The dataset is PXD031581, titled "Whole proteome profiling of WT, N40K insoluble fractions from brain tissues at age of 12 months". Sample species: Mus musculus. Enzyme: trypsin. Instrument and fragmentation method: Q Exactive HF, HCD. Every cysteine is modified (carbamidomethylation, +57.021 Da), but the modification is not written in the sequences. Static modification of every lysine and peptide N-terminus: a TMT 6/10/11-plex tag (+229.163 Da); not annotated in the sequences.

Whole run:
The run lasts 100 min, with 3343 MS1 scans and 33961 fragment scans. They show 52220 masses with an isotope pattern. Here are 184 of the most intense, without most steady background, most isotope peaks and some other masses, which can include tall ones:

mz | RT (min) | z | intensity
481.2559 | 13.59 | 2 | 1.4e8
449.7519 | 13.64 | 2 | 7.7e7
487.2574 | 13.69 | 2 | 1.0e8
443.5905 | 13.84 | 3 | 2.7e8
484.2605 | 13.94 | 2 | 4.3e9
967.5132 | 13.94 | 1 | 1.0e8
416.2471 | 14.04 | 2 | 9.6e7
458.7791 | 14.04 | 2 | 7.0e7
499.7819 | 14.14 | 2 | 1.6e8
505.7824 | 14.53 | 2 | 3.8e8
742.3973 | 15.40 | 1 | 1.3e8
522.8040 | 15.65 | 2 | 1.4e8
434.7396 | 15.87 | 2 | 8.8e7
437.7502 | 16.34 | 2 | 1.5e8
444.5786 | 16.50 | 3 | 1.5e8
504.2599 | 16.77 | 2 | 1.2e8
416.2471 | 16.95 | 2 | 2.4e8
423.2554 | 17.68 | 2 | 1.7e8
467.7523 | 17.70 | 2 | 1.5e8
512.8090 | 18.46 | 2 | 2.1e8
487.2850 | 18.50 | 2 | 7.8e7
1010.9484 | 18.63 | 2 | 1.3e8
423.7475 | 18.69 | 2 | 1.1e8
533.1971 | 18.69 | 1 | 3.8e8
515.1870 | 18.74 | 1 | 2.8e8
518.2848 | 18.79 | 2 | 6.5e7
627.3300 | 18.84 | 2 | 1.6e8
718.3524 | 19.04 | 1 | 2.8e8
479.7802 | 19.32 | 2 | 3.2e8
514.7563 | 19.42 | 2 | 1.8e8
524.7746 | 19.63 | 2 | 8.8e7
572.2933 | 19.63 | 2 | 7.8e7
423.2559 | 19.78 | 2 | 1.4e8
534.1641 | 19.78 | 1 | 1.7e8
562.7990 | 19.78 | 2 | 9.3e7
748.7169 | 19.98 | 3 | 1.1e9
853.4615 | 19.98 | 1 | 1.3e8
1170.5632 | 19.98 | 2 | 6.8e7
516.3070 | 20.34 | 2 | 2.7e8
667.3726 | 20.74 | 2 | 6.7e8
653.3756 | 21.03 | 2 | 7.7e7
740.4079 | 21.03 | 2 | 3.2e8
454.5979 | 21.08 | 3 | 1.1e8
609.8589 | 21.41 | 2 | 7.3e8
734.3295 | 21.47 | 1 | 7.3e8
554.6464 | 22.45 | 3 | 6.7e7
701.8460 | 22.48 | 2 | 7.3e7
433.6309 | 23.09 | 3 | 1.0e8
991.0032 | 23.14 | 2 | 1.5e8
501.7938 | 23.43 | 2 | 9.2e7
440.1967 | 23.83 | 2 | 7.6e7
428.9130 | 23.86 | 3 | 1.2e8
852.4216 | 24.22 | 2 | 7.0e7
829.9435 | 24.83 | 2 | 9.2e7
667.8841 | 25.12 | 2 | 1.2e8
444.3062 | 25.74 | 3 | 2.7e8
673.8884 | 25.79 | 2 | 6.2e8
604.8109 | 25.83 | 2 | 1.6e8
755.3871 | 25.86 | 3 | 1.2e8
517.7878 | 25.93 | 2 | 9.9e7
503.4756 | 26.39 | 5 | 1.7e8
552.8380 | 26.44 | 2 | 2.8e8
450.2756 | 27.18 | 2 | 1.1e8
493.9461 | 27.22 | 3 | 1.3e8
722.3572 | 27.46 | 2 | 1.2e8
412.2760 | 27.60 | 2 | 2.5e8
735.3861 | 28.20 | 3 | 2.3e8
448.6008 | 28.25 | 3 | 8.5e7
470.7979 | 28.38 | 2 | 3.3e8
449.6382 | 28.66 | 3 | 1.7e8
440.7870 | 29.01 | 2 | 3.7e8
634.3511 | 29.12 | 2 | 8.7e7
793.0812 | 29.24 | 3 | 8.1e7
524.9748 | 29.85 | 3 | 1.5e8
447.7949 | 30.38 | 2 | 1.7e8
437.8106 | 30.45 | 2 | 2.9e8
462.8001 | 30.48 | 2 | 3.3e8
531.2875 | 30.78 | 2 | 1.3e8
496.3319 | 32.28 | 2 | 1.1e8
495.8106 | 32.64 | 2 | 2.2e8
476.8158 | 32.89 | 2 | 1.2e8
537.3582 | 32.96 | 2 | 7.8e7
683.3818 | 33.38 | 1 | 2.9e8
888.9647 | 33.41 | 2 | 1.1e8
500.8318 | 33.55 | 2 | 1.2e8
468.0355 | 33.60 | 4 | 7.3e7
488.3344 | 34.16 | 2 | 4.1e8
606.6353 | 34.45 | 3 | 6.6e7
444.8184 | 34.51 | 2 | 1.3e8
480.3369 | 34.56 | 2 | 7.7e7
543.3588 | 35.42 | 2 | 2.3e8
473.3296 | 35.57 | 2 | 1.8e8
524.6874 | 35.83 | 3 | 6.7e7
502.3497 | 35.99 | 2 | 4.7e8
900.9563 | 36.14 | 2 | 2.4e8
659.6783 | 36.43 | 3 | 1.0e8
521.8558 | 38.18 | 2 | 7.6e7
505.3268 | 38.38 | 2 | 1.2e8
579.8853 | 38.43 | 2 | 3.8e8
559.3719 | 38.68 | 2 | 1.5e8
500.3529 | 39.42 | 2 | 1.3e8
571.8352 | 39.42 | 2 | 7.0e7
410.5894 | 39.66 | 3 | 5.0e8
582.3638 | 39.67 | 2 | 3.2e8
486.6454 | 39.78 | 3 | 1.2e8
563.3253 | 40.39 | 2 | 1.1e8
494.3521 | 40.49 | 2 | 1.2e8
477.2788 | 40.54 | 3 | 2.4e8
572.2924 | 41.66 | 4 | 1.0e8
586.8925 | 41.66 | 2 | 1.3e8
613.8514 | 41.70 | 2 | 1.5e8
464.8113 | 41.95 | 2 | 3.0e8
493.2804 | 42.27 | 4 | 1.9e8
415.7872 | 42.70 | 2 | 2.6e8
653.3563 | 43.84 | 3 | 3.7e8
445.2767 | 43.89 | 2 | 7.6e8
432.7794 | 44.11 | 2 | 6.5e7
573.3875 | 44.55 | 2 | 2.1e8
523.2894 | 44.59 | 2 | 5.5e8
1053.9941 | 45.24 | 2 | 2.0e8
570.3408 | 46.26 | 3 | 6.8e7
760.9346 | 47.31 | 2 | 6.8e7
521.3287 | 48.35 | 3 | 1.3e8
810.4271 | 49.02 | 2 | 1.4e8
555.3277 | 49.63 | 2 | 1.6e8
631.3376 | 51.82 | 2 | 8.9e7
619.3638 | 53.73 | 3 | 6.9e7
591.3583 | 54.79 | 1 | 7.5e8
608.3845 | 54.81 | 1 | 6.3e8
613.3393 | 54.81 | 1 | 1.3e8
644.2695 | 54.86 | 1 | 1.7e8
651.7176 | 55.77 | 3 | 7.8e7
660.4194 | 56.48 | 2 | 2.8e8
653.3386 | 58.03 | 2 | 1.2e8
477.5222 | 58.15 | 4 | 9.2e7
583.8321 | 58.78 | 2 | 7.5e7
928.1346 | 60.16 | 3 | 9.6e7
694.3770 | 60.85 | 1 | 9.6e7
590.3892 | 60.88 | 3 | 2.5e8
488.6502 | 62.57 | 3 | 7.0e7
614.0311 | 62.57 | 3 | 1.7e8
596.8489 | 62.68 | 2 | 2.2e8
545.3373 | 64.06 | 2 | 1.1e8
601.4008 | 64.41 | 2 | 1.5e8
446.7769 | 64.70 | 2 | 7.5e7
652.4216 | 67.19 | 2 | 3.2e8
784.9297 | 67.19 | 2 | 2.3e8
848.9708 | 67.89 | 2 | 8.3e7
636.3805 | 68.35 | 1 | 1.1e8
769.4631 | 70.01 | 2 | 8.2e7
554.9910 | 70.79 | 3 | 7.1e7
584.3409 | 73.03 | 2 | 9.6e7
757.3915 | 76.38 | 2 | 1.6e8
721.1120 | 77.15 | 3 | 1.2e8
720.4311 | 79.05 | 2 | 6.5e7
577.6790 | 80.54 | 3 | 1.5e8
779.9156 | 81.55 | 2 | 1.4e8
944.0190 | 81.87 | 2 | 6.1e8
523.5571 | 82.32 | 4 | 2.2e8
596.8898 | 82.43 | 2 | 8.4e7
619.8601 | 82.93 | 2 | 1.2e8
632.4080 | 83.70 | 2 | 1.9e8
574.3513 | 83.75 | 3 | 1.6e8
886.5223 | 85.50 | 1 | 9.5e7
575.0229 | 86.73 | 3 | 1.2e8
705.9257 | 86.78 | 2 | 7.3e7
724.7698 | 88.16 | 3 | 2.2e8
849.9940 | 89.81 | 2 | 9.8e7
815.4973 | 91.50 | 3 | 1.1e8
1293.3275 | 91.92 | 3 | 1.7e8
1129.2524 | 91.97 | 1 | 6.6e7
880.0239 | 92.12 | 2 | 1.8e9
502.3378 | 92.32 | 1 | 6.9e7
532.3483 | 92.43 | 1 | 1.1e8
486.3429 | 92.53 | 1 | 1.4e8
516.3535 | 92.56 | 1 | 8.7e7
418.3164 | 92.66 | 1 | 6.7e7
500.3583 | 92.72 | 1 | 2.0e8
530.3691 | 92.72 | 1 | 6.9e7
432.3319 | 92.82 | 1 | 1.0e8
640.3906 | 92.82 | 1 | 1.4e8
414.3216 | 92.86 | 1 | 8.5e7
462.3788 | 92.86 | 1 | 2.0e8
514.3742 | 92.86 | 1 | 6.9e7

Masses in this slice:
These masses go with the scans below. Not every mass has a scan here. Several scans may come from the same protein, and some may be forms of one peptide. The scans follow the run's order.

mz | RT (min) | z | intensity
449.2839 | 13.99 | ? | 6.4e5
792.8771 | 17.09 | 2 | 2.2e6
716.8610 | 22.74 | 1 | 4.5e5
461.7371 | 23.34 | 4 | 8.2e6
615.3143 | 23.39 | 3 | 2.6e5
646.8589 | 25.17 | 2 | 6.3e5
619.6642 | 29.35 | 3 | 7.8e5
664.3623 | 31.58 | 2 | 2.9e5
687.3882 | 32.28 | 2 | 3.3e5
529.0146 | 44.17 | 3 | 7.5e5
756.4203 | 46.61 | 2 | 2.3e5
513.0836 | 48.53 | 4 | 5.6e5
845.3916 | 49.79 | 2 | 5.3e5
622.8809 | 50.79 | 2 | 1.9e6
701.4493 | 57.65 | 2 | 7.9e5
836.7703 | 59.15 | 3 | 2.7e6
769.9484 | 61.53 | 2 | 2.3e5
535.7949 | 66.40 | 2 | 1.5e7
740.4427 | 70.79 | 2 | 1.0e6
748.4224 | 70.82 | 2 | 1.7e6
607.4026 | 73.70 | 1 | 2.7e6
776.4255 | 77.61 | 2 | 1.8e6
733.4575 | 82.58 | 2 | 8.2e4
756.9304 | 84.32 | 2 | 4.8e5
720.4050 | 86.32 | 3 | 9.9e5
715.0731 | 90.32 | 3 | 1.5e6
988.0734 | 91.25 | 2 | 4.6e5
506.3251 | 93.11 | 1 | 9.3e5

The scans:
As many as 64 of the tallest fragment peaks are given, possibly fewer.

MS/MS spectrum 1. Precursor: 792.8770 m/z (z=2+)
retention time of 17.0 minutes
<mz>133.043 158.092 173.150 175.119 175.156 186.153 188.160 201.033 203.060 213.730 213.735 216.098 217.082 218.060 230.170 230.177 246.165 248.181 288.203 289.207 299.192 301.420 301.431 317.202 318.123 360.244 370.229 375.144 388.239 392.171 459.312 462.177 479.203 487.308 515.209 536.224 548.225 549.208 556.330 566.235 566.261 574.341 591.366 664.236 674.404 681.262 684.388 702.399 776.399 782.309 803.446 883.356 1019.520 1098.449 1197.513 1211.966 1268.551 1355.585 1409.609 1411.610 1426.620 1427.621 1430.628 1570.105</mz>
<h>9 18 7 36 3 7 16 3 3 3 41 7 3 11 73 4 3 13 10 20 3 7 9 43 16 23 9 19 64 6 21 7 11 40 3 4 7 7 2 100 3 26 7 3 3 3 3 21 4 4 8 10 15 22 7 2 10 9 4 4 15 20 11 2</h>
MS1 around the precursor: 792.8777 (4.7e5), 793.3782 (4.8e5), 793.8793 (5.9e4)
Fragment assignments: 566.235 y5+; 230.170 cleaved tag; 388.239 b2+; 317.202 b1+; 487.308 b3+; 175.119 y1+; 574.341 b4+; 360.244 a2+; 1098.449 y10+; 702.399 b5+; 459.312 a3+; 289.207 a1+; 375.144 y3-NH3+; 158.092 y1-NH3+; 318.123 y2-NH3+; 1019.520 b8+; 479.203 y4+; 218.060 GC internal; 1268.551 y12+; 883.356 y8+; 370.229 b2-H2O+; 133.043 imm(C(cam)); 803.446 b6+; 216.098 SQ internal; 549.208 y5-NH3+; 462.177 y4-NH3+; 548.225 y5-H2O+; 1197.513 y11+; 392.171 y3+; 782.309 y7+; 684.388 b5-H2O+; 664.236 y6-NH3+; 674.404 a5+; 217.082 TD internal; 681.262 y6+; 556.330 b4-H2O+
Leading candidate: SAVSQTTDSSGCR 0.99
From: CRK SH3-binding GNRP (Rapgef1, Q3UHC1)

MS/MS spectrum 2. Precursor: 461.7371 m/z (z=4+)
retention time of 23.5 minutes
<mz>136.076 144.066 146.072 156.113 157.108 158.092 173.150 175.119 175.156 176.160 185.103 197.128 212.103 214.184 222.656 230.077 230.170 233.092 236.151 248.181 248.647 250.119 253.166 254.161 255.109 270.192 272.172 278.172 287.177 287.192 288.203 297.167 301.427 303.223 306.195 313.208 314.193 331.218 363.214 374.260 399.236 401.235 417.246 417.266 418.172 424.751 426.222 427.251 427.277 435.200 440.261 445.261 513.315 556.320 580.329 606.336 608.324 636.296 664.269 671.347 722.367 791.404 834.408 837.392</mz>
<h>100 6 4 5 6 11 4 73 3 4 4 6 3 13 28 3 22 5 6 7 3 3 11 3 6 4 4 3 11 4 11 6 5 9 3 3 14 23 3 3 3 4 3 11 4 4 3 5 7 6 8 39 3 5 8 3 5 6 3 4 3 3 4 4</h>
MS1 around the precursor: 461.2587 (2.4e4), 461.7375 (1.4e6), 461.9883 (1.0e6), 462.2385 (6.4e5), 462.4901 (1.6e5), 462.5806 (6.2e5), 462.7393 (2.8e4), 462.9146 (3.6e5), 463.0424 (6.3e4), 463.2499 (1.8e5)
Fragment assignments: 136.076 imm(Y); 175.119 y1+; 445.261 b2+; 222.656 y3++; 331.218 b1+; 230.170 cleaved tag; 314.193 y2-NH3+; 417.266 a2+; 287.177 y4++; 158.092 y1-NH3+; 303.223 a1+; 580.329 a3+; 427.277 y3-NH3+; 636.296 b8++; 157.108 y1-H2O+; 435.200 DRY internal; 608.324 b3+; 427.251 b2-H2O+; 556.320 y4-NH3+; 671.347 y5-NH3+; 834.408 y6-NH3+; 270.192 IR internal; 837.392 b5+; 230.077 ND internal; 313.208 y2-H2O+; 426.222 y6++; 722.367 b4+; 278.172 y4-H2O++; 399.236 EIR internal
Leading candidate: TNYNDRYDEIRR 0.99
From: Large ribosomal subunit protein eL8 (Rpl7a, P12970)

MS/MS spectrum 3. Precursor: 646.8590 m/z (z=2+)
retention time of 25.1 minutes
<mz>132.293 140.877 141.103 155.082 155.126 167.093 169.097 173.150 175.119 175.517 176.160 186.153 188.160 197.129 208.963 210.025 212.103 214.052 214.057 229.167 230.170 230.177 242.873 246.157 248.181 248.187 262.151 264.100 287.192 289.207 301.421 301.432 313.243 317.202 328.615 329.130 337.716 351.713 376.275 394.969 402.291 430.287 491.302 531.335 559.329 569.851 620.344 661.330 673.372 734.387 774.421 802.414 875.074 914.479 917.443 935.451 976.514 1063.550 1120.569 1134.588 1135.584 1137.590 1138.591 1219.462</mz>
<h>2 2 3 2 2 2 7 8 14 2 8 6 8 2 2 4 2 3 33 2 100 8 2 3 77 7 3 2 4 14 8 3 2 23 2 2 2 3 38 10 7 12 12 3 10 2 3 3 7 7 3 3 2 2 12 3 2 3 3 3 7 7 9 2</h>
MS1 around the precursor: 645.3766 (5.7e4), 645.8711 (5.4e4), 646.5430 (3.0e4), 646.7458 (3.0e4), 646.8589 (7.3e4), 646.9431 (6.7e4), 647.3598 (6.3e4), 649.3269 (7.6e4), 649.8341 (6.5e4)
Fragment assignments: 230.170 cleaved tag; 376.275 y1+; 317.202 b1+; 289.207 a1+; 917.443 b6+; 491.302 y2+; 430.287 b2+; 559.329 b3+; 402.291 a2+; 734.387 y4+; 673.372 b4+; 531.335 a3+; 802.414 b5+; 774.421 a5+; 620.344 y3+; 976.514 y6+
Leading candidate: SLENEDK 0.99
From: Microtubule-actin cross-linking factor 1, isoforms 1/2/3/4 (Macf1, Q9QXZ0)

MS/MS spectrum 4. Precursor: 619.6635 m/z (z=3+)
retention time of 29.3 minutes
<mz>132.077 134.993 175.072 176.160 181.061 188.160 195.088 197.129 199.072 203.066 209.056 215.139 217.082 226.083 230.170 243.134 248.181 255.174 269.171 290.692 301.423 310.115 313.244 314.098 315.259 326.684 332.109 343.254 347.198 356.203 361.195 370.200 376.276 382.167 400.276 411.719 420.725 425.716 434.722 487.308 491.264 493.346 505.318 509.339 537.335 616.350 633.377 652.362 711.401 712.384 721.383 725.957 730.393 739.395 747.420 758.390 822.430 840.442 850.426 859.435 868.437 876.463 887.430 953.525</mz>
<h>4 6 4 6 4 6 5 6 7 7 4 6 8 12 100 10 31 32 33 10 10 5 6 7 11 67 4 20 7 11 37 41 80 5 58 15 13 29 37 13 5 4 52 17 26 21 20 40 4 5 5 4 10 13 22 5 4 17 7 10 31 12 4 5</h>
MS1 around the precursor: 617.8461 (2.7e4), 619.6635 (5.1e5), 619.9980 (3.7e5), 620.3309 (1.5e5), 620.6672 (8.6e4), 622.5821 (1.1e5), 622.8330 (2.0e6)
Fragment assignments: 230.170 cleaved tag; 376.276 y1+; 326.684 b4++; 400.276 b2+; 505.318 y2+; 370.200 b5++; 652.362 b4+; 434.722 b6++; 361.195 b5-H2O++; 269.171 b3++; 868.437 b6+; 425.716 b6-H2O++; 537.335 b3+; 747.420 y4+; 616.350 y3-NH3+; 633.377 y3+; 343.254 b1+; 840.442 a6+; 509.339 a3+; 739.395 b5+; 487.308 y2-H2O+; 876.463 y5+; 315.259 a1+; 730.393 y4-NH3+; 243.134 EL internal; 859.435 y5-NH3+; 217.082 SE internal; 199.072 SE-H2O internal; 203.066 DS internal; 850.426 b6-H2O+; 314.098 DSE-H2O internal; 215.139 EL-CO internal; 491.264 b7++; 721.383 b5-H2O+; 310.115 GHD internal; 195.088 GH internal; 332.109 DSE internal; 711.401 a5+; 175.072 DS-CO internal
Leading candidate: IGHDSELENQEK 0.99
From: Cytoplasmic dynein 1 intermediate chain 1 (Dync1i1, O88485)

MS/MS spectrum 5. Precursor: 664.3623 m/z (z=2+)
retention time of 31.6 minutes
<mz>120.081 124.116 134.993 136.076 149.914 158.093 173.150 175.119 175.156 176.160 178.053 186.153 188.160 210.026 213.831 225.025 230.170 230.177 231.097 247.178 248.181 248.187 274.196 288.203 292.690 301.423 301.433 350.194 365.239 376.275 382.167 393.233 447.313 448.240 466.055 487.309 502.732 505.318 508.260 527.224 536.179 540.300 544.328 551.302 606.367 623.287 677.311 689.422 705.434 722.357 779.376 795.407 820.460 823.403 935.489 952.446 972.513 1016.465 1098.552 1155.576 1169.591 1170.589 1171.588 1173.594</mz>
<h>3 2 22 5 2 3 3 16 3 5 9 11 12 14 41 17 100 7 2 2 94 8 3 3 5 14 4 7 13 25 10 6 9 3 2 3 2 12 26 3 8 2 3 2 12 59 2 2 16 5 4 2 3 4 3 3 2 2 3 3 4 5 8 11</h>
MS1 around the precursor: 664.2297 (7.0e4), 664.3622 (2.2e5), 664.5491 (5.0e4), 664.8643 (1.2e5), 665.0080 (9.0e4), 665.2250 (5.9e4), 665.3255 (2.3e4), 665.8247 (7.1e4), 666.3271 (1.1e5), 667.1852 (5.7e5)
Fragment assignments: 230.170 cleaved tag; 623.287 b3+; 508.260 b2+; 376.275 y1+; 705.434 y4+; 365.239 a1+; 505.318 y2+; 606.367 y3+; 393.233 b1+; 722.357 b4+; 136.076 imm(Y); 823.403 b5+; 820.460 y5+; 935.489 y6+; 952.446 b6+; 487.309 y2-H2O+; 795.407 a5+
Leading candidate: YDDVTEK 0.99
From: B-cell receptor-associated protein 31 (Bcap31, Q61335)

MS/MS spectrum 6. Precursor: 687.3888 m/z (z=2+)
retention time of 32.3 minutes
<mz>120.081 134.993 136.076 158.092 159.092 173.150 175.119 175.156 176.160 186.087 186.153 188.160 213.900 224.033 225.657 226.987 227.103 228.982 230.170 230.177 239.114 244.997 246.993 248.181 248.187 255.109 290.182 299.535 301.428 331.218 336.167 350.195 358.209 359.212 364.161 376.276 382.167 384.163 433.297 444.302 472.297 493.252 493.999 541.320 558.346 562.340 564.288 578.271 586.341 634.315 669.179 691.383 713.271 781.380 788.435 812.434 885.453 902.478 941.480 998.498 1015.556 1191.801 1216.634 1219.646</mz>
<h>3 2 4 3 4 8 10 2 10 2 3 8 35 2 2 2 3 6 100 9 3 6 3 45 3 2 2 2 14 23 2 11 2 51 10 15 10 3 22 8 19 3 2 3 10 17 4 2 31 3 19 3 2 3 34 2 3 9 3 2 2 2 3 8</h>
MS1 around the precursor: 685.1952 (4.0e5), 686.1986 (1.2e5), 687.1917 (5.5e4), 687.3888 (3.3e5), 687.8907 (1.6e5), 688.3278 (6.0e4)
Fragment assignments: 230.170 cleaved tag; 359.212 b1+; 788.435 y5+; 586.341 b3+; 331.218 a1+; 433.297 y2+; 472.297 b2+; 562.340 y3+; 376.276 y1+; 558.346 a3+; 902.478 y6+; 444.302 a2+; 885.453 y6-NH3+; 941.480 b6+; 691.383 y4+; 1015.556 y7+; 998.498 b7+; 812.434 b5+
Leading candidate: ELNPEEGK 0.99
From: Microtubule-actin cross-linking factor 1, isoforms 1/2/3/4 (Macf1, Q9QXZ0)

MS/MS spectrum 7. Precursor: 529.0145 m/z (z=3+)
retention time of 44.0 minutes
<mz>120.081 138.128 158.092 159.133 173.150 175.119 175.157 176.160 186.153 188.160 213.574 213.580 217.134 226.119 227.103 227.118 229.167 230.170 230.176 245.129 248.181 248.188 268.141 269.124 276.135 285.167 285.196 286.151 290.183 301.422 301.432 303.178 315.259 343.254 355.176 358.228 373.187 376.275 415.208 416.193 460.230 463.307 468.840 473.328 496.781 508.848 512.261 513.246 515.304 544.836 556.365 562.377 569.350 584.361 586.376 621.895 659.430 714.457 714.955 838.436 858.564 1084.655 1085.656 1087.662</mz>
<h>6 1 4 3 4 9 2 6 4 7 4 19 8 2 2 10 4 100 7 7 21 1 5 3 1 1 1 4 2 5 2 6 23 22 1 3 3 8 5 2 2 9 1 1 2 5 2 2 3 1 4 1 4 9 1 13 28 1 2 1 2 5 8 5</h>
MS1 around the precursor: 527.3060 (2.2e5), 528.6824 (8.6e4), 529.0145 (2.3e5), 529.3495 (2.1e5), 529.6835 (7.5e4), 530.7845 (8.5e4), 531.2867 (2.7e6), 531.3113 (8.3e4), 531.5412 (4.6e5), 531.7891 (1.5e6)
Fragment assignments: 230.170 cleaved tag; 659.430 y4+; 315.259 a1+; 343.254 b1+; 621.895 y7++; 463.307 y2+; 584.361 PEK internal; 376.275 y1+; 508.848 y5++; 569.350 b3+; 562.377 y3+
Leading candidate: IPEKPVSK 0.99
From: CRK SH3-binding GNRP (Rapgef1, Q3UHC1)

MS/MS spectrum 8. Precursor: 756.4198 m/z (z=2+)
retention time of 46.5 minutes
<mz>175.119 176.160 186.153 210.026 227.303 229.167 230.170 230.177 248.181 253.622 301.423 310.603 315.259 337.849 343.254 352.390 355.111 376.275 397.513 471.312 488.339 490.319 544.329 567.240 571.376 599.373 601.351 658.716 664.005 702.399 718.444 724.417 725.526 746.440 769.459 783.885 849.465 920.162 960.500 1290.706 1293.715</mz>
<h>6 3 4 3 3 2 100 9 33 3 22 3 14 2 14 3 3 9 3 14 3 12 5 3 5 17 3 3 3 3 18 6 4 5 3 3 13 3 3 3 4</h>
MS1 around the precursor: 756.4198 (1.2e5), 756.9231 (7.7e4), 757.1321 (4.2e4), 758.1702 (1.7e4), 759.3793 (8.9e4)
Fragment assignments: 230.170 cleaved tag; 718.444 a4+; 599.373 b3+; 343.254 b1+; 471.312 b2+; 315.259 a1+; 849.465 y5-CH4SO+; 490.319 y2+; 376.275 y1+; 724.417 precursor-CH4SO++; 746.440 b4+; 571.376 a3+; 601.351 y3-H2O+; 702.399 y4-CH4SO+
Leading candidate: LQQFM[Oxidation]ENK 0.99
From: Microtubule-actin cross-linking factor 1, isoforms 1/2/3/4 (Macf1, Q9QXZ0)

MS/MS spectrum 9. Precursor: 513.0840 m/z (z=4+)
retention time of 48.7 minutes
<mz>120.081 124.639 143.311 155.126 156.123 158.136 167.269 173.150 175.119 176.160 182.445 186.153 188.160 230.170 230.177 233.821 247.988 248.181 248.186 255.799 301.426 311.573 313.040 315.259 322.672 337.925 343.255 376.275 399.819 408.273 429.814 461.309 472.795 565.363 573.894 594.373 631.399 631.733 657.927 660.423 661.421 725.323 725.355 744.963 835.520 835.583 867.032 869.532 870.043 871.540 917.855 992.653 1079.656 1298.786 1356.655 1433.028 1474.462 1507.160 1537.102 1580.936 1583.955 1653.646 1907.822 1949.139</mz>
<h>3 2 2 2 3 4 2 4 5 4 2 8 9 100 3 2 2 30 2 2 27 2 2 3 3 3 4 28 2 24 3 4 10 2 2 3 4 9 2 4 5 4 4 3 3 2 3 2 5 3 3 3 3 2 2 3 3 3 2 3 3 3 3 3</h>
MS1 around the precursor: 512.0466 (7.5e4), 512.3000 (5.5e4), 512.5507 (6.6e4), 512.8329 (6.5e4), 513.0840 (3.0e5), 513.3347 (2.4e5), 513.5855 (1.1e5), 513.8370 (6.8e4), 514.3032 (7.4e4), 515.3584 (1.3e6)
Fragment assignments: 230.170 cleaved tag; 376.275 y1+; 408.273 b3++; 472.795 b4++; 461.309 y4++; 343.255 b1+; 992.653 y5+; 315.259 a1+; 1298.786 b8-H2O+
Leading candidate: LKDELASTKK 0.90
From: B-cell receptor-associated protein 31 (Bcap31, Q61335)

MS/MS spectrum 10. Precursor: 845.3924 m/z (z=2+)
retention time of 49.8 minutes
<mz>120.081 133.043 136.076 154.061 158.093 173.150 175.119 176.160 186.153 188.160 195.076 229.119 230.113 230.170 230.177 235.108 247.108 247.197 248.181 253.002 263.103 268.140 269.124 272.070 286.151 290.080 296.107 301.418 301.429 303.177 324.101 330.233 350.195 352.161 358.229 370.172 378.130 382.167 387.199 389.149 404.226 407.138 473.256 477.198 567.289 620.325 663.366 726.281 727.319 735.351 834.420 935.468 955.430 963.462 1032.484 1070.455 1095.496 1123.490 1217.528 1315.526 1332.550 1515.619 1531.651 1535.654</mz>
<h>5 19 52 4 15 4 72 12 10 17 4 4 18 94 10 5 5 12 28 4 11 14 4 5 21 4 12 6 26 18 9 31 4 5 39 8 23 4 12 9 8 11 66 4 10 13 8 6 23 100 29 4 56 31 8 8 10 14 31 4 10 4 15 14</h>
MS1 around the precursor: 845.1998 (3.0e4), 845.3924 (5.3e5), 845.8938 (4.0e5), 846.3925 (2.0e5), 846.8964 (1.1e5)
Fragment assignments: 735.351 b4+; 230.170 cleaved tag; 175.119 y1+; 473.256 b2+; 955.430 y7+; 136.076 imm(Y); 358.229 b1+; 963.462 b6+; 330.233 a1+; 1217.528 y9+; 834.420 b5+; 378.130 DFD internal; 727.319 y5+; 286.151 y2-NH3+; 133.043 imm(C(cam)); 303.177 y2+; 230.113 TQ internal; 158.093 y1-NH3+; 1123.490 b7+; 620.325 b3+; 296.107 CY-CO internal; 387.199 y3-NH3+; 263.103 DF internal; 1095.496 a7+; 1332.550 y10+; 567.289 y4+; 324.101 CY internal; 389.149 VEC internal; 1070.455 y8+; 404.226 y3+; 272.070 EC-H2O internal; 235.108 DF-CO internal; 120.081 imm(F); 290.080 EC internal; 935.468 a6+; 477.198 DFDV internal; 229.119 VE internal; 1315.526 y10-NH3+
Leading candidate: QDFDVECYTQR 0.99
From: CRK SH3-binding GNRP (Rapgef1, Q3UHC1)

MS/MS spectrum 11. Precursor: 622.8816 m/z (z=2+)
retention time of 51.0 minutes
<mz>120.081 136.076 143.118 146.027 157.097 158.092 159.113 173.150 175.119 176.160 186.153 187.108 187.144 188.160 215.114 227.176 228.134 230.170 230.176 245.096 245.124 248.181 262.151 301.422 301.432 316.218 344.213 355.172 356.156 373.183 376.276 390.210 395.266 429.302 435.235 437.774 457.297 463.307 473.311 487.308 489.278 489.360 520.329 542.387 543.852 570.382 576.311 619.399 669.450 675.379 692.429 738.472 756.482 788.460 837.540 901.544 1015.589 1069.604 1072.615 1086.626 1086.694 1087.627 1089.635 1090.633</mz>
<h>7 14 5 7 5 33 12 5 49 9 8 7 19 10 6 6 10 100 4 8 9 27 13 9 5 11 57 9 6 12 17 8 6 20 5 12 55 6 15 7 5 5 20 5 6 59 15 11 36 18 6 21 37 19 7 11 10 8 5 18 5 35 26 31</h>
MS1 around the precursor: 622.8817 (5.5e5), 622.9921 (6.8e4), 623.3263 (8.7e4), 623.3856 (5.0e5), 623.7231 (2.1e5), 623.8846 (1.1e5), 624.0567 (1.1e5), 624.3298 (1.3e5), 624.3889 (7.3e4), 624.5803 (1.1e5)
Fragment assignments: 230.170 cleaved tag; 570.382 b3+; 344.213 b1+; 457.297 b2+; 175.119 y1+; 756.482 b5+; 669.450 b4+; 158.092 y1-NH3+; 738.472 b5-H2O+; 429.302 a2+; 788.460 y7+; 675.379 y6+; 576.311 y5+; 262.151 y2+; 373.183 y3-NH3+; 159.113 VS-CO internal; 901.544 y8+; 316.218 a1+; 228.134 VQ internal; 245.124 y2-NH3+; 390.210 y3+; 837.540 b6-H2O+; 187.108 VS internal; 227.176 LL internal; 542.387 a3+; 489.278 y4+
Leading candidate: NLLVSVQSR 0.99
From: Microtubule-actin cross-linking factor 1, isoforms 1/2/3/4 (Macf1, Q9QXZ0)

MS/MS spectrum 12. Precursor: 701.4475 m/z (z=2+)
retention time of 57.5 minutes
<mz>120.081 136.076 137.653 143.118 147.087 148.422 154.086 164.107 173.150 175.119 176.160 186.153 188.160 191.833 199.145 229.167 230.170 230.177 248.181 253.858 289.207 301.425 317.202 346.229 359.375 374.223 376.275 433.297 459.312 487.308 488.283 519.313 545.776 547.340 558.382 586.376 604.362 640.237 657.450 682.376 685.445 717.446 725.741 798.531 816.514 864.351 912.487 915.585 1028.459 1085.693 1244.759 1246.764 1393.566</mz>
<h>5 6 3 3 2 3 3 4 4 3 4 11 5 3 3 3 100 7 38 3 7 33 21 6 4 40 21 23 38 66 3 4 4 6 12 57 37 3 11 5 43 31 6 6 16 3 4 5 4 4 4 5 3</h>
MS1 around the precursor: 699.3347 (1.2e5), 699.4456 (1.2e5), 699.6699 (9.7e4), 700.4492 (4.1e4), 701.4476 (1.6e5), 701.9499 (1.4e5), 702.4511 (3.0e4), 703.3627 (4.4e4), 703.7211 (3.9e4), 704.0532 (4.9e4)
Fragment assignments: 230.170 cleaved tag; 487.308 b3+; 586.376 b4+; 685.445 b5+; 374.223 b2+; 459.312 a3+; 604.362 y4+; 717.446 y5+; 433.297 y2+; 376.275 y1+; 317.202 b1+; 816.514 y6+; 558.382 a4+; 657.450 a5+; 289.207 a1+; 346.229 a2+; 798.531 b6+; 547.340 y3+; 915.585 y7+; 1085.693 y9+; 199.145 VV internal
Leading candidate: SGIVVLGNGK 0.99
From: F-box only protein 10 (Fbxo10, Q7TQF2)

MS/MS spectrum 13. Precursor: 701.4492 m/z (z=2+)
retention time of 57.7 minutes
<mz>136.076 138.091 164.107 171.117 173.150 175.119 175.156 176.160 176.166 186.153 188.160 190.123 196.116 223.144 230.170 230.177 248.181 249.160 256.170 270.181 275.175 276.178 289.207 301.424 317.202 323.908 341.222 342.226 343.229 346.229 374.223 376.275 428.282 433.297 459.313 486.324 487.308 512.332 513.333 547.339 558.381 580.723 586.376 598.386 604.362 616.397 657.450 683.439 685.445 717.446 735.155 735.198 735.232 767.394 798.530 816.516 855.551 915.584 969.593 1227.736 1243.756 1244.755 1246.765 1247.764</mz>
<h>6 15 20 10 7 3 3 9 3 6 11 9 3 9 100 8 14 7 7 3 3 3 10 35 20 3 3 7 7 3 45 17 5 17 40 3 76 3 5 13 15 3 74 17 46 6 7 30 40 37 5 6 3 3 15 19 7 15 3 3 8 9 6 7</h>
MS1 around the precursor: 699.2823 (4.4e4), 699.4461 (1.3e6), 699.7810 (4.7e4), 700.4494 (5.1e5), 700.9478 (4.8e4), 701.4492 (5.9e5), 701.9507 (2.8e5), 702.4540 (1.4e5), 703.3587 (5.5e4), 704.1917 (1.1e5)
Same precursor as scan 12 and at about the same time. Recurring here: that scan's b6+, y1+, y2+, y3+, y4+, y5+, y6+ and y7+.
Fragment assignments: 230.170 cleaved tag; 487.308 b3+; 586.376 b4+; 604.362 y4+; 374.223 b2+; 459.313 a3+; 685.445 b5+; 717.446 y5+; 317.202 b1+; 816.516 y6+; 433.297 y2+; 376.275 y1+; 558.381 a4+; 915.584 y7+; 798.530 b6+; 547.339 y3+; 289.207 a1+; 657.450 a5+; 855.551 b7+; 270.181 GIV internal; 346.229 a2+; 969.593 b8+
Leading candidate: SGIVVLGNGK 0.99
From: F-box only protein 10 (Fbxo10, Q7TQF2)

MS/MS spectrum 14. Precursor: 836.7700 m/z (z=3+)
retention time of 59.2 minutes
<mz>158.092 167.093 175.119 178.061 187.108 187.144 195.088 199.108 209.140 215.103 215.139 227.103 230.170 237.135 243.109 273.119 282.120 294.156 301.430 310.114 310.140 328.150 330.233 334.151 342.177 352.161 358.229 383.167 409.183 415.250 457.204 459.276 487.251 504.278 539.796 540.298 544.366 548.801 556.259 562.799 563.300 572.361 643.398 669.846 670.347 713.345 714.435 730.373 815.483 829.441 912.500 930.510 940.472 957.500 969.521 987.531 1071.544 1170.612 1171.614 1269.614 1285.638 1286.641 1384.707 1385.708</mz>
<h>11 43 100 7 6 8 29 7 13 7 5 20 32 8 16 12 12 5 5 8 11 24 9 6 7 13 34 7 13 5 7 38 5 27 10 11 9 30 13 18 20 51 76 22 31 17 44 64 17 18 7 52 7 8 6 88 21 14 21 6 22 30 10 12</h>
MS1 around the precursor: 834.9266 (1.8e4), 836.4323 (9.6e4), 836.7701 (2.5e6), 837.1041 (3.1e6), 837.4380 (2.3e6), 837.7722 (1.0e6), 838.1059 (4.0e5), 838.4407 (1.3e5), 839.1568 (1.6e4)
Fragment assignments: 175.119 y1+; 987.531 b8+; 643.398 b4+; 730.373 y6+; 930.510 b7+; 572.361 b3+; 714.435 b5+; 167.093 GH-CO internal; 459.276 b2+; 358.229 b1+; 230.170 cleaved tag; 670.347 b11++ isotope; 1286.641 y11+ isotope; 195.088 GH internal; 504.278 y4+; 328.150 PET internal; 1285.638 y11+; 669.846 b11++; 1071.544 y9+; 563.300 b9++ isotope; 227.103 PE internal; 829.441 y7+; 562.799 b9++; 815.483 b6+; 713.345 y6-NH3+; 243.109 NQ internal; 1170.612 y10+; 352.161 HVD internal; 409.183 DGHV internal; 209.140 HV-CO internal; 556.259 PETLD internal; 1385.708 y12+ isotope; 273.119 y2-NH3+; 310.140 PET-H2O internal; 158.092 y1-NH3+; 1384.707 y12+; 330.233 a1+; 544.366 a3+; 237.135 HV internal; 957.500 y8+; 187.144 TL-CO internal; 310.114 DGH internal; 199.108 PE-CO internal; 457.204 DVNQ internal; 912.500 b7-H2O+; 940.472 y8-NH3+; 215.103 VD internal; 342.177 VNQ internal; 187.108 VD-CO internal; 969.521 b8-H2O+; 215.139 TL internal; 487.251 y4-NH3+; 294.156 GHV internal
Leading candidate: QTLAATDGHVDVNQVPETLDR 0.99
From: Microtubule-actin cross-linking factor 1, isoforms 1/2/3/4 (Macf1, Q9QXZ0)

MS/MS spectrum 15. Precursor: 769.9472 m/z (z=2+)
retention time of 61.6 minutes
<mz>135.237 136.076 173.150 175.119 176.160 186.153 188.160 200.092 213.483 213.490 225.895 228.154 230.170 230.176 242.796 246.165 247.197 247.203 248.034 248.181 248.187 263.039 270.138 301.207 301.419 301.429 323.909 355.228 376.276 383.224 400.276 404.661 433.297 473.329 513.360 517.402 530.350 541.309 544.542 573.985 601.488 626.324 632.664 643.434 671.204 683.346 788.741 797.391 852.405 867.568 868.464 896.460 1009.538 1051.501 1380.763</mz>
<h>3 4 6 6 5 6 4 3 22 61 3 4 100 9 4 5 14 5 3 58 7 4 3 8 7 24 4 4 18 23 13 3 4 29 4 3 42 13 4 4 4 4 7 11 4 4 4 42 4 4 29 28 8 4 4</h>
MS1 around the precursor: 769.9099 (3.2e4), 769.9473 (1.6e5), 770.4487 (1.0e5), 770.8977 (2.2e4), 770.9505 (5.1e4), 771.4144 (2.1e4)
Fragment assignments: 230.170 cleaved tag; 797.391 b5+; 530.350 y3+; 868.464 a6+; 473.329 y2+; 896.460 b6+; 383.224 b1+; 376.276 y1+; 541.309 a2+; 643.434 y4+; 1009.538 b7+; 626.324 b3+; 355.228 a1+; 683.346 b4+
Leading candidate: H[Oxidation]WGGNVLGPK 0.70; or something else 0.30
From: Large ribosomal subunit protein eL8 (Rpl7a, P12970), if the peptide is right

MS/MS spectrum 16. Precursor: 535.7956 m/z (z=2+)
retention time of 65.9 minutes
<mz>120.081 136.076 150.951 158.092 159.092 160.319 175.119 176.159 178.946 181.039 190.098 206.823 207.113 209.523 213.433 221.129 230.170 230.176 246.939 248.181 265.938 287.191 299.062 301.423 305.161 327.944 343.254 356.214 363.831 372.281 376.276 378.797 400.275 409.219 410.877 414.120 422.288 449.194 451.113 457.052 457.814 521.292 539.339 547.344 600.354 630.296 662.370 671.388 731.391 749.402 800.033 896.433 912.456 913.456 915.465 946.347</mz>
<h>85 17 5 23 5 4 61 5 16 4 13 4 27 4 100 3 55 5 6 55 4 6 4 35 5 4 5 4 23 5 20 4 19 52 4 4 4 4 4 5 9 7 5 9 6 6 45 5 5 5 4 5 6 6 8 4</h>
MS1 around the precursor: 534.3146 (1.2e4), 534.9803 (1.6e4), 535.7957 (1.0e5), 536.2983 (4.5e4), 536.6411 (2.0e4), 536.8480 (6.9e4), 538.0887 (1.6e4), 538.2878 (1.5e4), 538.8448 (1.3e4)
Fragment assignments: 120.081 imm(F); 175.119 y1+; 230.170 cleaved tag; 409.219 y3+; 662.370 b4+; 158.092 y1-NH3+; 400.275 b2+; 547.344 b3+; 287.191 b1+; 731.391 b5-H2O+; 305.161 y2-NH3+; 372.281 a2+; 749.402 b5+
Leading candidate: GLFDSFR 0.95
From: Biorientation of chromosomes in cell division protein 1 (Bod1, Q5SQY2)

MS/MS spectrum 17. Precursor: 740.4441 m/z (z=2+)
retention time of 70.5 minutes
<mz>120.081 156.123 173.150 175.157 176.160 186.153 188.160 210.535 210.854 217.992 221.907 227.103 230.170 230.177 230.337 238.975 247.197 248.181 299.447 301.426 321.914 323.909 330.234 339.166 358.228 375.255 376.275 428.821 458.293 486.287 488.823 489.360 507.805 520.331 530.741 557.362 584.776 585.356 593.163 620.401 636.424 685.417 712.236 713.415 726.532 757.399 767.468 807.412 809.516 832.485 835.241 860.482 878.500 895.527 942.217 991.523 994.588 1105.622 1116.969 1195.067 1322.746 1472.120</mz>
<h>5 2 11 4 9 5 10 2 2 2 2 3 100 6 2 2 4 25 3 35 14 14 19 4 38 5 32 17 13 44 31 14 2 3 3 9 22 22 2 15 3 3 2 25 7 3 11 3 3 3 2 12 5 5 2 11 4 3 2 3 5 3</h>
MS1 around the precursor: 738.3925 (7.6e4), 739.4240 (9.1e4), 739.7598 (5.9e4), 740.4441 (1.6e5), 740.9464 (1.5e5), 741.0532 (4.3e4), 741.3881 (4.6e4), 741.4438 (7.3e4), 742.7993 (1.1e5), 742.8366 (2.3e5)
Fragment assignments: 230.170 cleaved tag; 486.287 b2+; 358.228 b1+; 376.275 y1+; 713.415 b4+; 585.356 b3+; 330.234 a1+; 620.401 y3+; 489.360 y2+; 458.293 a2+; 860.482 b5+; 767.468 y4+; 991.523 b6+; 557.362 a3+; 895.527 y5+; 878.500 y5-NH3+; 120.081 imm(F); 994.588 y6+; 1105.622 y7-NH3+; 832.485 a5+; 685.417 a4+
Leading candidate: QQVQFMLK 0.99
From: Microtubule-actin cross-linking factor 1, isoforms 1/2/3/4 (Macf1, Q9QXZ0)

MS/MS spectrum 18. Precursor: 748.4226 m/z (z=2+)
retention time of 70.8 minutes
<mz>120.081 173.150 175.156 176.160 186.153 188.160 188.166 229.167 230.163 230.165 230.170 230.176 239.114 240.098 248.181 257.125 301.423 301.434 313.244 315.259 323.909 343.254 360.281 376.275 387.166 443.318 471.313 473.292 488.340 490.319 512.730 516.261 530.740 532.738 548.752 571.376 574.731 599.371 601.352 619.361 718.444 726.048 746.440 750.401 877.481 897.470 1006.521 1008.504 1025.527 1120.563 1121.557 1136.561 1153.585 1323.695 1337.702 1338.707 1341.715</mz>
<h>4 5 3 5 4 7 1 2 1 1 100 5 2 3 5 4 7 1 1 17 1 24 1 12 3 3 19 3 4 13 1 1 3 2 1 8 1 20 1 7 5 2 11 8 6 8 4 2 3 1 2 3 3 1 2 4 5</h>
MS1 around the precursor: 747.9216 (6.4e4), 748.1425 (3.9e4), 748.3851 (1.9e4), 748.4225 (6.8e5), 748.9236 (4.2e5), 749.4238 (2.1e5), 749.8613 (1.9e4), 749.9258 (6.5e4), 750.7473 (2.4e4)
Against scan 8, the neutral mass is about 15.99 Da lighter. Shared peaks include scan 8's b1+, b2+, b3+, b4+, y1+ and y2+.
Fragment assignments: 230.170 cleaved tag; 343.254 b1+; 599.371 b3+; 471.313 b2+; 315.259 a1+; 490.319 y2+; 376.275 y1+; 746.440 b4+; 571.376 a3+; 897.470 y5+; 750.401 y4+; 619.361 y3+; 877.481 b5+; 718.444 a4+; 1006.521 b6+; 120.081 imm(F); 257.125 QQ internal; 443.318 a2+; 1136.561 y7-NH3+; 1025.527 y6+; 473.292 y2-NH3+; 1153.585 y7+; 1008.504 y6-NH3+; 1120.563 b7+; 601.352 y3-H2O+
Leading candidate: LQQFMENK 0.99
From: Microtubule-actin cross-linking factor 1, isoforms 1/2/3/4 (Macf1, Q9QXZ0)

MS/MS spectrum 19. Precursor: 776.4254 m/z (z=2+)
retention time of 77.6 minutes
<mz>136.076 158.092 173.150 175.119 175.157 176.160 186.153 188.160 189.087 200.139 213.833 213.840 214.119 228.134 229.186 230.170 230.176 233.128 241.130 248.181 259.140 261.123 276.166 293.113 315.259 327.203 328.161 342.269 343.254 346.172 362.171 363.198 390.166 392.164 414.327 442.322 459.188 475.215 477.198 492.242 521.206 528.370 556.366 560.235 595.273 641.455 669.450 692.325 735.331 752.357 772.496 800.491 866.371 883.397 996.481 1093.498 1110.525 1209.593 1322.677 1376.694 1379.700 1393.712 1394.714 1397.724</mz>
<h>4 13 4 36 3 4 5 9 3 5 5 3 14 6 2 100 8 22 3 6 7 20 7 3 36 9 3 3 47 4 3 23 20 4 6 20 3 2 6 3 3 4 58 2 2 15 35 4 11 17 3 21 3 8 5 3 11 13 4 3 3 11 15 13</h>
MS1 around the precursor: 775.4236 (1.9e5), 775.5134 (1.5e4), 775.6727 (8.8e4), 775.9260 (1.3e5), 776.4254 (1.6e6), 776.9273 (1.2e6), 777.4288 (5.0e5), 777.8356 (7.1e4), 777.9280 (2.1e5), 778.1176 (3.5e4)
Fragment assignments: 230.170 cleaved tag; 556.366 b3+; 343.254 b1+; 175.119 y1+; 315.259 a1+; 669.450 b4+; 363.198 y3+; 233.128 PY-CO internal; 800.491 b5+; 261.123 PY internal; 442.322 b2+; 390.166 PYE internal; 752.357 y6+; 641.455 a4+; 214.119 VN internal; 158.092 y1-NH3+; 1209.593 y10+; 735.331 y6-NH3+; 1110.525 y9+; 327.203 VNI internal; 883.397 y7+; 259.140 y2-NH3+; 276.166 y2+; 477.198 PYES internal; 414.327 a2+; 228.134 NI internal; 200.139 NI-CO internal; 996.481 y8+; 136.076 imm(Y); 528.370 a3+; 346.172 y3-NH3+; 392.164 MPY internal; 189.087 ST internal; 492.242 y4+; 866.371 y7-NH3+; 293.113 YE internal; 772.496 a5+; 521.206 MPYE internal; 1093.498 y9-NH3+; 475.215 y4-NH3+
Leading candidate: LVNIMPYESTR 0.99
From: Receptor-type tyrosine-protein phosphatase delta (Ptprd, Q64487)

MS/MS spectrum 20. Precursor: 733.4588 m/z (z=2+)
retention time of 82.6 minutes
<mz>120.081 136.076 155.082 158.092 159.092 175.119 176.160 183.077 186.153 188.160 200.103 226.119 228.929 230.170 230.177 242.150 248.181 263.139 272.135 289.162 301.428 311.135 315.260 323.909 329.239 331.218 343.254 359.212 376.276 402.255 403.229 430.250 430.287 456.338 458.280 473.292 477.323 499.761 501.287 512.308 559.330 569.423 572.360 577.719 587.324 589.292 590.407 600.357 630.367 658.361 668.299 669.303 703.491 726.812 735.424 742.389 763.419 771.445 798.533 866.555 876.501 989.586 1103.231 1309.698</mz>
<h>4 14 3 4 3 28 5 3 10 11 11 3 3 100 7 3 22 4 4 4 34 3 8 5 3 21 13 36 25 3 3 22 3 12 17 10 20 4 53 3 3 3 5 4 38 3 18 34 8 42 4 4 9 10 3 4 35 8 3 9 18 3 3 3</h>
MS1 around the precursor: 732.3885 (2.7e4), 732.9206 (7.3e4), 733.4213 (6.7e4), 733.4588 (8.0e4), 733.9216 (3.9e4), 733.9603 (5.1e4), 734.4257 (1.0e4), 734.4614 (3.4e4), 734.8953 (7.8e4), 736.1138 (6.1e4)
Fragment assignments: 230.170 cleaved tag; 501.287 b3+; 359.212 b1+; 763.419 b5+; 600.357 b4+; 376.276 y1+; 430.250 b2+; 331.218 a1+; 477.323 y2+; 590.407 y3+; 876.501 b6+; 136.076 imm(Y); 473.292 a3+; 703.491 y4+; 866.555 y5+; 572.360 a4+; 263.139 VY internal; 242.150 AAV internal; 402.255 a2+; 735.424 a5+; 989.586 b7+
Leading candidate: EAAVYLLTK 0.99
From: Microtubule-actin cross-linking factor 1, isoforms 1/2/3/4 (Macf1, Q9QXZ0)

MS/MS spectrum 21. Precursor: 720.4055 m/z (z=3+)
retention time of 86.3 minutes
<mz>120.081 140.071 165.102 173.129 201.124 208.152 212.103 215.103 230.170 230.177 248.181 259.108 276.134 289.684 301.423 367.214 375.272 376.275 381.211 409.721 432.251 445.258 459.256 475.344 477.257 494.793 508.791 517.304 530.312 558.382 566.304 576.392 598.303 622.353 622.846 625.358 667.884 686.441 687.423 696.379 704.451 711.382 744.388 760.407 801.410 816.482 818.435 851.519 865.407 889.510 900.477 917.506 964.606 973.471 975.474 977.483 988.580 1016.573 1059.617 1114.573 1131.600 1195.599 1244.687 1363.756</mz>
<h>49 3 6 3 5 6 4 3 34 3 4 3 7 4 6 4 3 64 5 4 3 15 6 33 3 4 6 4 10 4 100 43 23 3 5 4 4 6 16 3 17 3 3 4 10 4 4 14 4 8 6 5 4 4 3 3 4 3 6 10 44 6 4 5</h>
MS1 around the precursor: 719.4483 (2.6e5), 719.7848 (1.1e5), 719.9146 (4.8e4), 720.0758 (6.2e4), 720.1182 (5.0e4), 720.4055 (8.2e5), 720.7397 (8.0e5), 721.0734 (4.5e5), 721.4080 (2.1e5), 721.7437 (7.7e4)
Fragment assignments: 376.275 y1+; 120.081 imm(F); 1131.600 b8-CH4SO+; 576.392 y3+; 230.170 cleaved tag; 475.344 y2+; 598.303 b8++; 704.451 y4+; 687.423 y4-NH3+; 851.519 y5+; 276.134 FQ internal; 1195.599 b8+; 686.441 y4-H2O+; 201.124 TV internal; 917.506 b6-CH4SO+; 964.606 y6+; 1244.687 b9-CH4SO+; 818.435 b5-CH4SO+; 865.407 b5-NH3+; 558.382 y3-H2O+; 215.103 VD internal; 1016.573 b7-CH4SO+; 173.129 TV-CO internal
Leading candidate: M[Oxidation]RYEGVVDIFQTVK 0.99
From: Receptor-type tyrosine-protein phosphatase delta (Ptprd, Q64487) (or a close relative)

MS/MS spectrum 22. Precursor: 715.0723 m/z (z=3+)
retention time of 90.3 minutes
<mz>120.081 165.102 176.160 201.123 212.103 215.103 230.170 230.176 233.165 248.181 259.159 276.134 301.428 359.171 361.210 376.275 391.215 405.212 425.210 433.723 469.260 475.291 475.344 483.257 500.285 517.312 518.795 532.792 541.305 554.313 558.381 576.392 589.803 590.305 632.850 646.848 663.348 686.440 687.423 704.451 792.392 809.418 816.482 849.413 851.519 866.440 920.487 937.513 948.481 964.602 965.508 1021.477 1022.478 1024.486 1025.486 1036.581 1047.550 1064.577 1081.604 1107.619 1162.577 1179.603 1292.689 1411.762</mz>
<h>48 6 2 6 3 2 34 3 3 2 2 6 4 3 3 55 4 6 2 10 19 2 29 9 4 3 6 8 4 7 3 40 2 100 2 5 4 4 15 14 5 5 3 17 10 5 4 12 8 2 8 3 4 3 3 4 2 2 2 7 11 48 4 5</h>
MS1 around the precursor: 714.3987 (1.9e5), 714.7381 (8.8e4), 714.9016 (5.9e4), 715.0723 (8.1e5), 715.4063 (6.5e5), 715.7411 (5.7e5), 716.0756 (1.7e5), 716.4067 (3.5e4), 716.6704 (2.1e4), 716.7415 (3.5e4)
Relative to scan 21, this peptide measures about 16.00 Da lighter. Shared peaks include that scan's y1+, y2+, y3+, y4+, y5+ and y6+. Moved by the same mass, divided by the ion's charge: that scan's b8+ to 1179.603, b8++ to 590.305.
Fragment assignments: 590.305 b8++; 376.275 y1+; 1179.603 b8+; 120.081 imm(F); 576.392 y3+; 230.170 cleaved tag; 475.344 y2+; 849.413 b5-NH3+; 687.423 y4-NH3+; 704.451 y4+; 937.513 a6+; 1162.577 b8-NH3+; 851.519 y5+; 433.723 b5++; 483.257 b6++; 532.792 b7++; 965.508 b6+; 948.481 b6-NH3+; 276.134 FQ internal; 201.123 TV internal; 405.212 b4++; 866.440 b5+; 792.392 b4-NH3+; 646.848 b9++; 809.418 b4+; 686.440 y4-H2O+; 663.348 b3-NH3+; 1036.581 a7+; 1292.689 b9+; 500.285 b2-NH3+; 361.210 b1+; 558.381 y3-H2O+; 517.312 b2+; 1047.550 b7-NH3+; 215.103 VD internal; 425.210 b5-NH3++; 964.602 y6+; 1064.577 b7+; 259.159 b2++
Leading candidate: MRYEGVVDIFQTVK 0.99
From: Receptor-type tyrosine-protein phosphatase delta (Ptprd, Q64487) (or a close relative)

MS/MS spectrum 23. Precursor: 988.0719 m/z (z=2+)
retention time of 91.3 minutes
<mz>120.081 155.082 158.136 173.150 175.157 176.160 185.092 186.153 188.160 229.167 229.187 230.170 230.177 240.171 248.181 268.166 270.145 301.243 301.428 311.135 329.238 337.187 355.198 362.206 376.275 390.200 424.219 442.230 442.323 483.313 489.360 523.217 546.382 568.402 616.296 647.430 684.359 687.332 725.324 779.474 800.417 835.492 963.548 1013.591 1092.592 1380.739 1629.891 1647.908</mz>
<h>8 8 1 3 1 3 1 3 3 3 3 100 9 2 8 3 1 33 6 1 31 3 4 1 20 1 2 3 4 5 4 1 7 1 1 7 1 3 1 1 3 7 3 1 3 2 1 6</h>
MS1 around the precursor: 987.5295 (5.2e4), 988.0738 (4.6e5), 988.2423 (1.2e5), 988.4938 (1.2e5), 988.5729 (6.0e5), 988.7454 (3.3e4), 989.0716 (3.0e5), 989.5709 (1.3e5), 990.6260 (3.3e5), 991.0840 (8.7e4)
Fragment assignments: 230.170 cleaved tag; 301.243 a1+; 329.238 b1+; 376.275 y1+; 647.430 y4+; 546.382 y3+; 835.492 y6+; 483.313 b3+; 489.360 y2+; 355.198 PGIS internal; 963.548 y7+; 1092.592 y8+; 268.166 PGI internal; 442.230 PGISS internal
Leading candidate: VPGISSIEQGMTGLK 0.99
From: YTH domain-containing family protein 3 (Ythdf3, Q8BYK6)

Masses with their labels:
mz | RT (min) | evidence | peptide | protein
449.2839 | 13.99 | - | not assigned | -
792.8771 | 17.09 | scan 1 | SAVSQTTDSSGCR | Rapgef1
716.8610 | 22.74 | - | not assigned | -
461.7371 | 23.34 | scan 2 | TNYNDRYDEIRR | Rpl7a
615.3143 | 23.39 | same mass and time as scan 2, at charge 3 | TNYNDRYDEIRR | Rpl7a
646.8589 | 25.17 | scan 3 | SLENEDK | Macf1
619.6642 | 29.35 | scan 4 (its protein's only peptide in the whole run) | IGHDSELENQEK | Dync1i1 (rests on one peptide)
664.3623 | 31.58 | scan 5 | YDDVTEK | Bcap31
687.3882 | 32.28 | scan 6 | ELNPEEGK | Macf1
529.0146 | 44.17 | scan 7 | IPEKPVSK | Rapgef1
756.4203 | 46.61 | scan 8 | LQQFM[Oxidation]ENK | Macf1
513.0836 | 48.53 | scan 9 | LKDELASTKK | Bcap31
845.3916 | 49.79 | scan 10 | QDFDVECYTQR | Rapgef1
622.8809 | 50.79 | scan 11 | NLLVSVQSR | Macf1
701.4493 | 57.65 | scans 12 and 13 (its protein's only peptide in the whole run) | SGIVVLGNGK | Fbxo10 (rests on one peptide)
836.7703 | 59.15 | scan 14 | QTLAATDGHVDVNQVPETLDR | Macf1
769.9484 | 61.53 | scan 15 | H[Oxidation]WGGNVLGPK (uncertain) | Rpl7a, if the peptide is right
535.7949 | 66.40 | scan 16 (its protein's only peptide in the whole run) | GLFDSFR | Bod1 (rests on one peptide)
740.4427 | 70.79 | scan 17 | QQVQFMLK | Macf1
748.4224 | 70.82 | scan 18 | LQQFMENK | Macf1
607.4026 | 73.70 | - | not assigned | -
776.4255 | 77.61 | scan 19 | LVNIMPYESTR | Ptprd
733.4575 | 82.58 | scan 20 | EAAVYLLTK | Macf1
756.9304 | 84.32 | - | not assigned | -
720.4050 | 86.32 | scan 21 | M[Oxidation]RYEGVVDIFQTVK | Ptprd (or a close relative)
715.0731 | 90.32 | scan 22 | MRYEGVVDIFQTVK | Ptprd (or a close relative)
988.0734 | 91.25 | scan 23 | VPGISSIEQGMTGLK | Ythdf3
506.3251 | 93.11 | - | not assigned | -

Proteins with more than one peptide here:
- Scans 1, 7 and 10: 3 peptides of CRK SH3-binding GNRP (Rapgef1, Q3UHC1). These scans cover residues 59-66, 337-347 and 473-485 of its 1224 residues.
- Scans 3, 6, 8, 11, 14, 17, 18 and 20: 7 peptides of Microtubule-actin cross-linking factor 1, isoforms 1/2/3/4 (Macf1, Q9QXZ0). These scans cover residues 1035-1041, 2482-2490, 3749-3769, 4195-4202, 4577-4584, 5808-5815 and 6479-6487 of its 7354 residues.
- Scans 5 and 9: 2 peptides of B-cell receptor-associated protein 31 (Bcap31, Q61335). These scans cover residues 73-79 and 190-199 of its 245 residues.
- Scans 19, 21 and 22: 2 peptides of Receptor-type tyrosine-protein phosphatase delta (Ptprd, Q64487). These scans cover residues 1675-1685 and 1864-1877 of its 1912 residues. 1 of the peptides could also come from a close relative.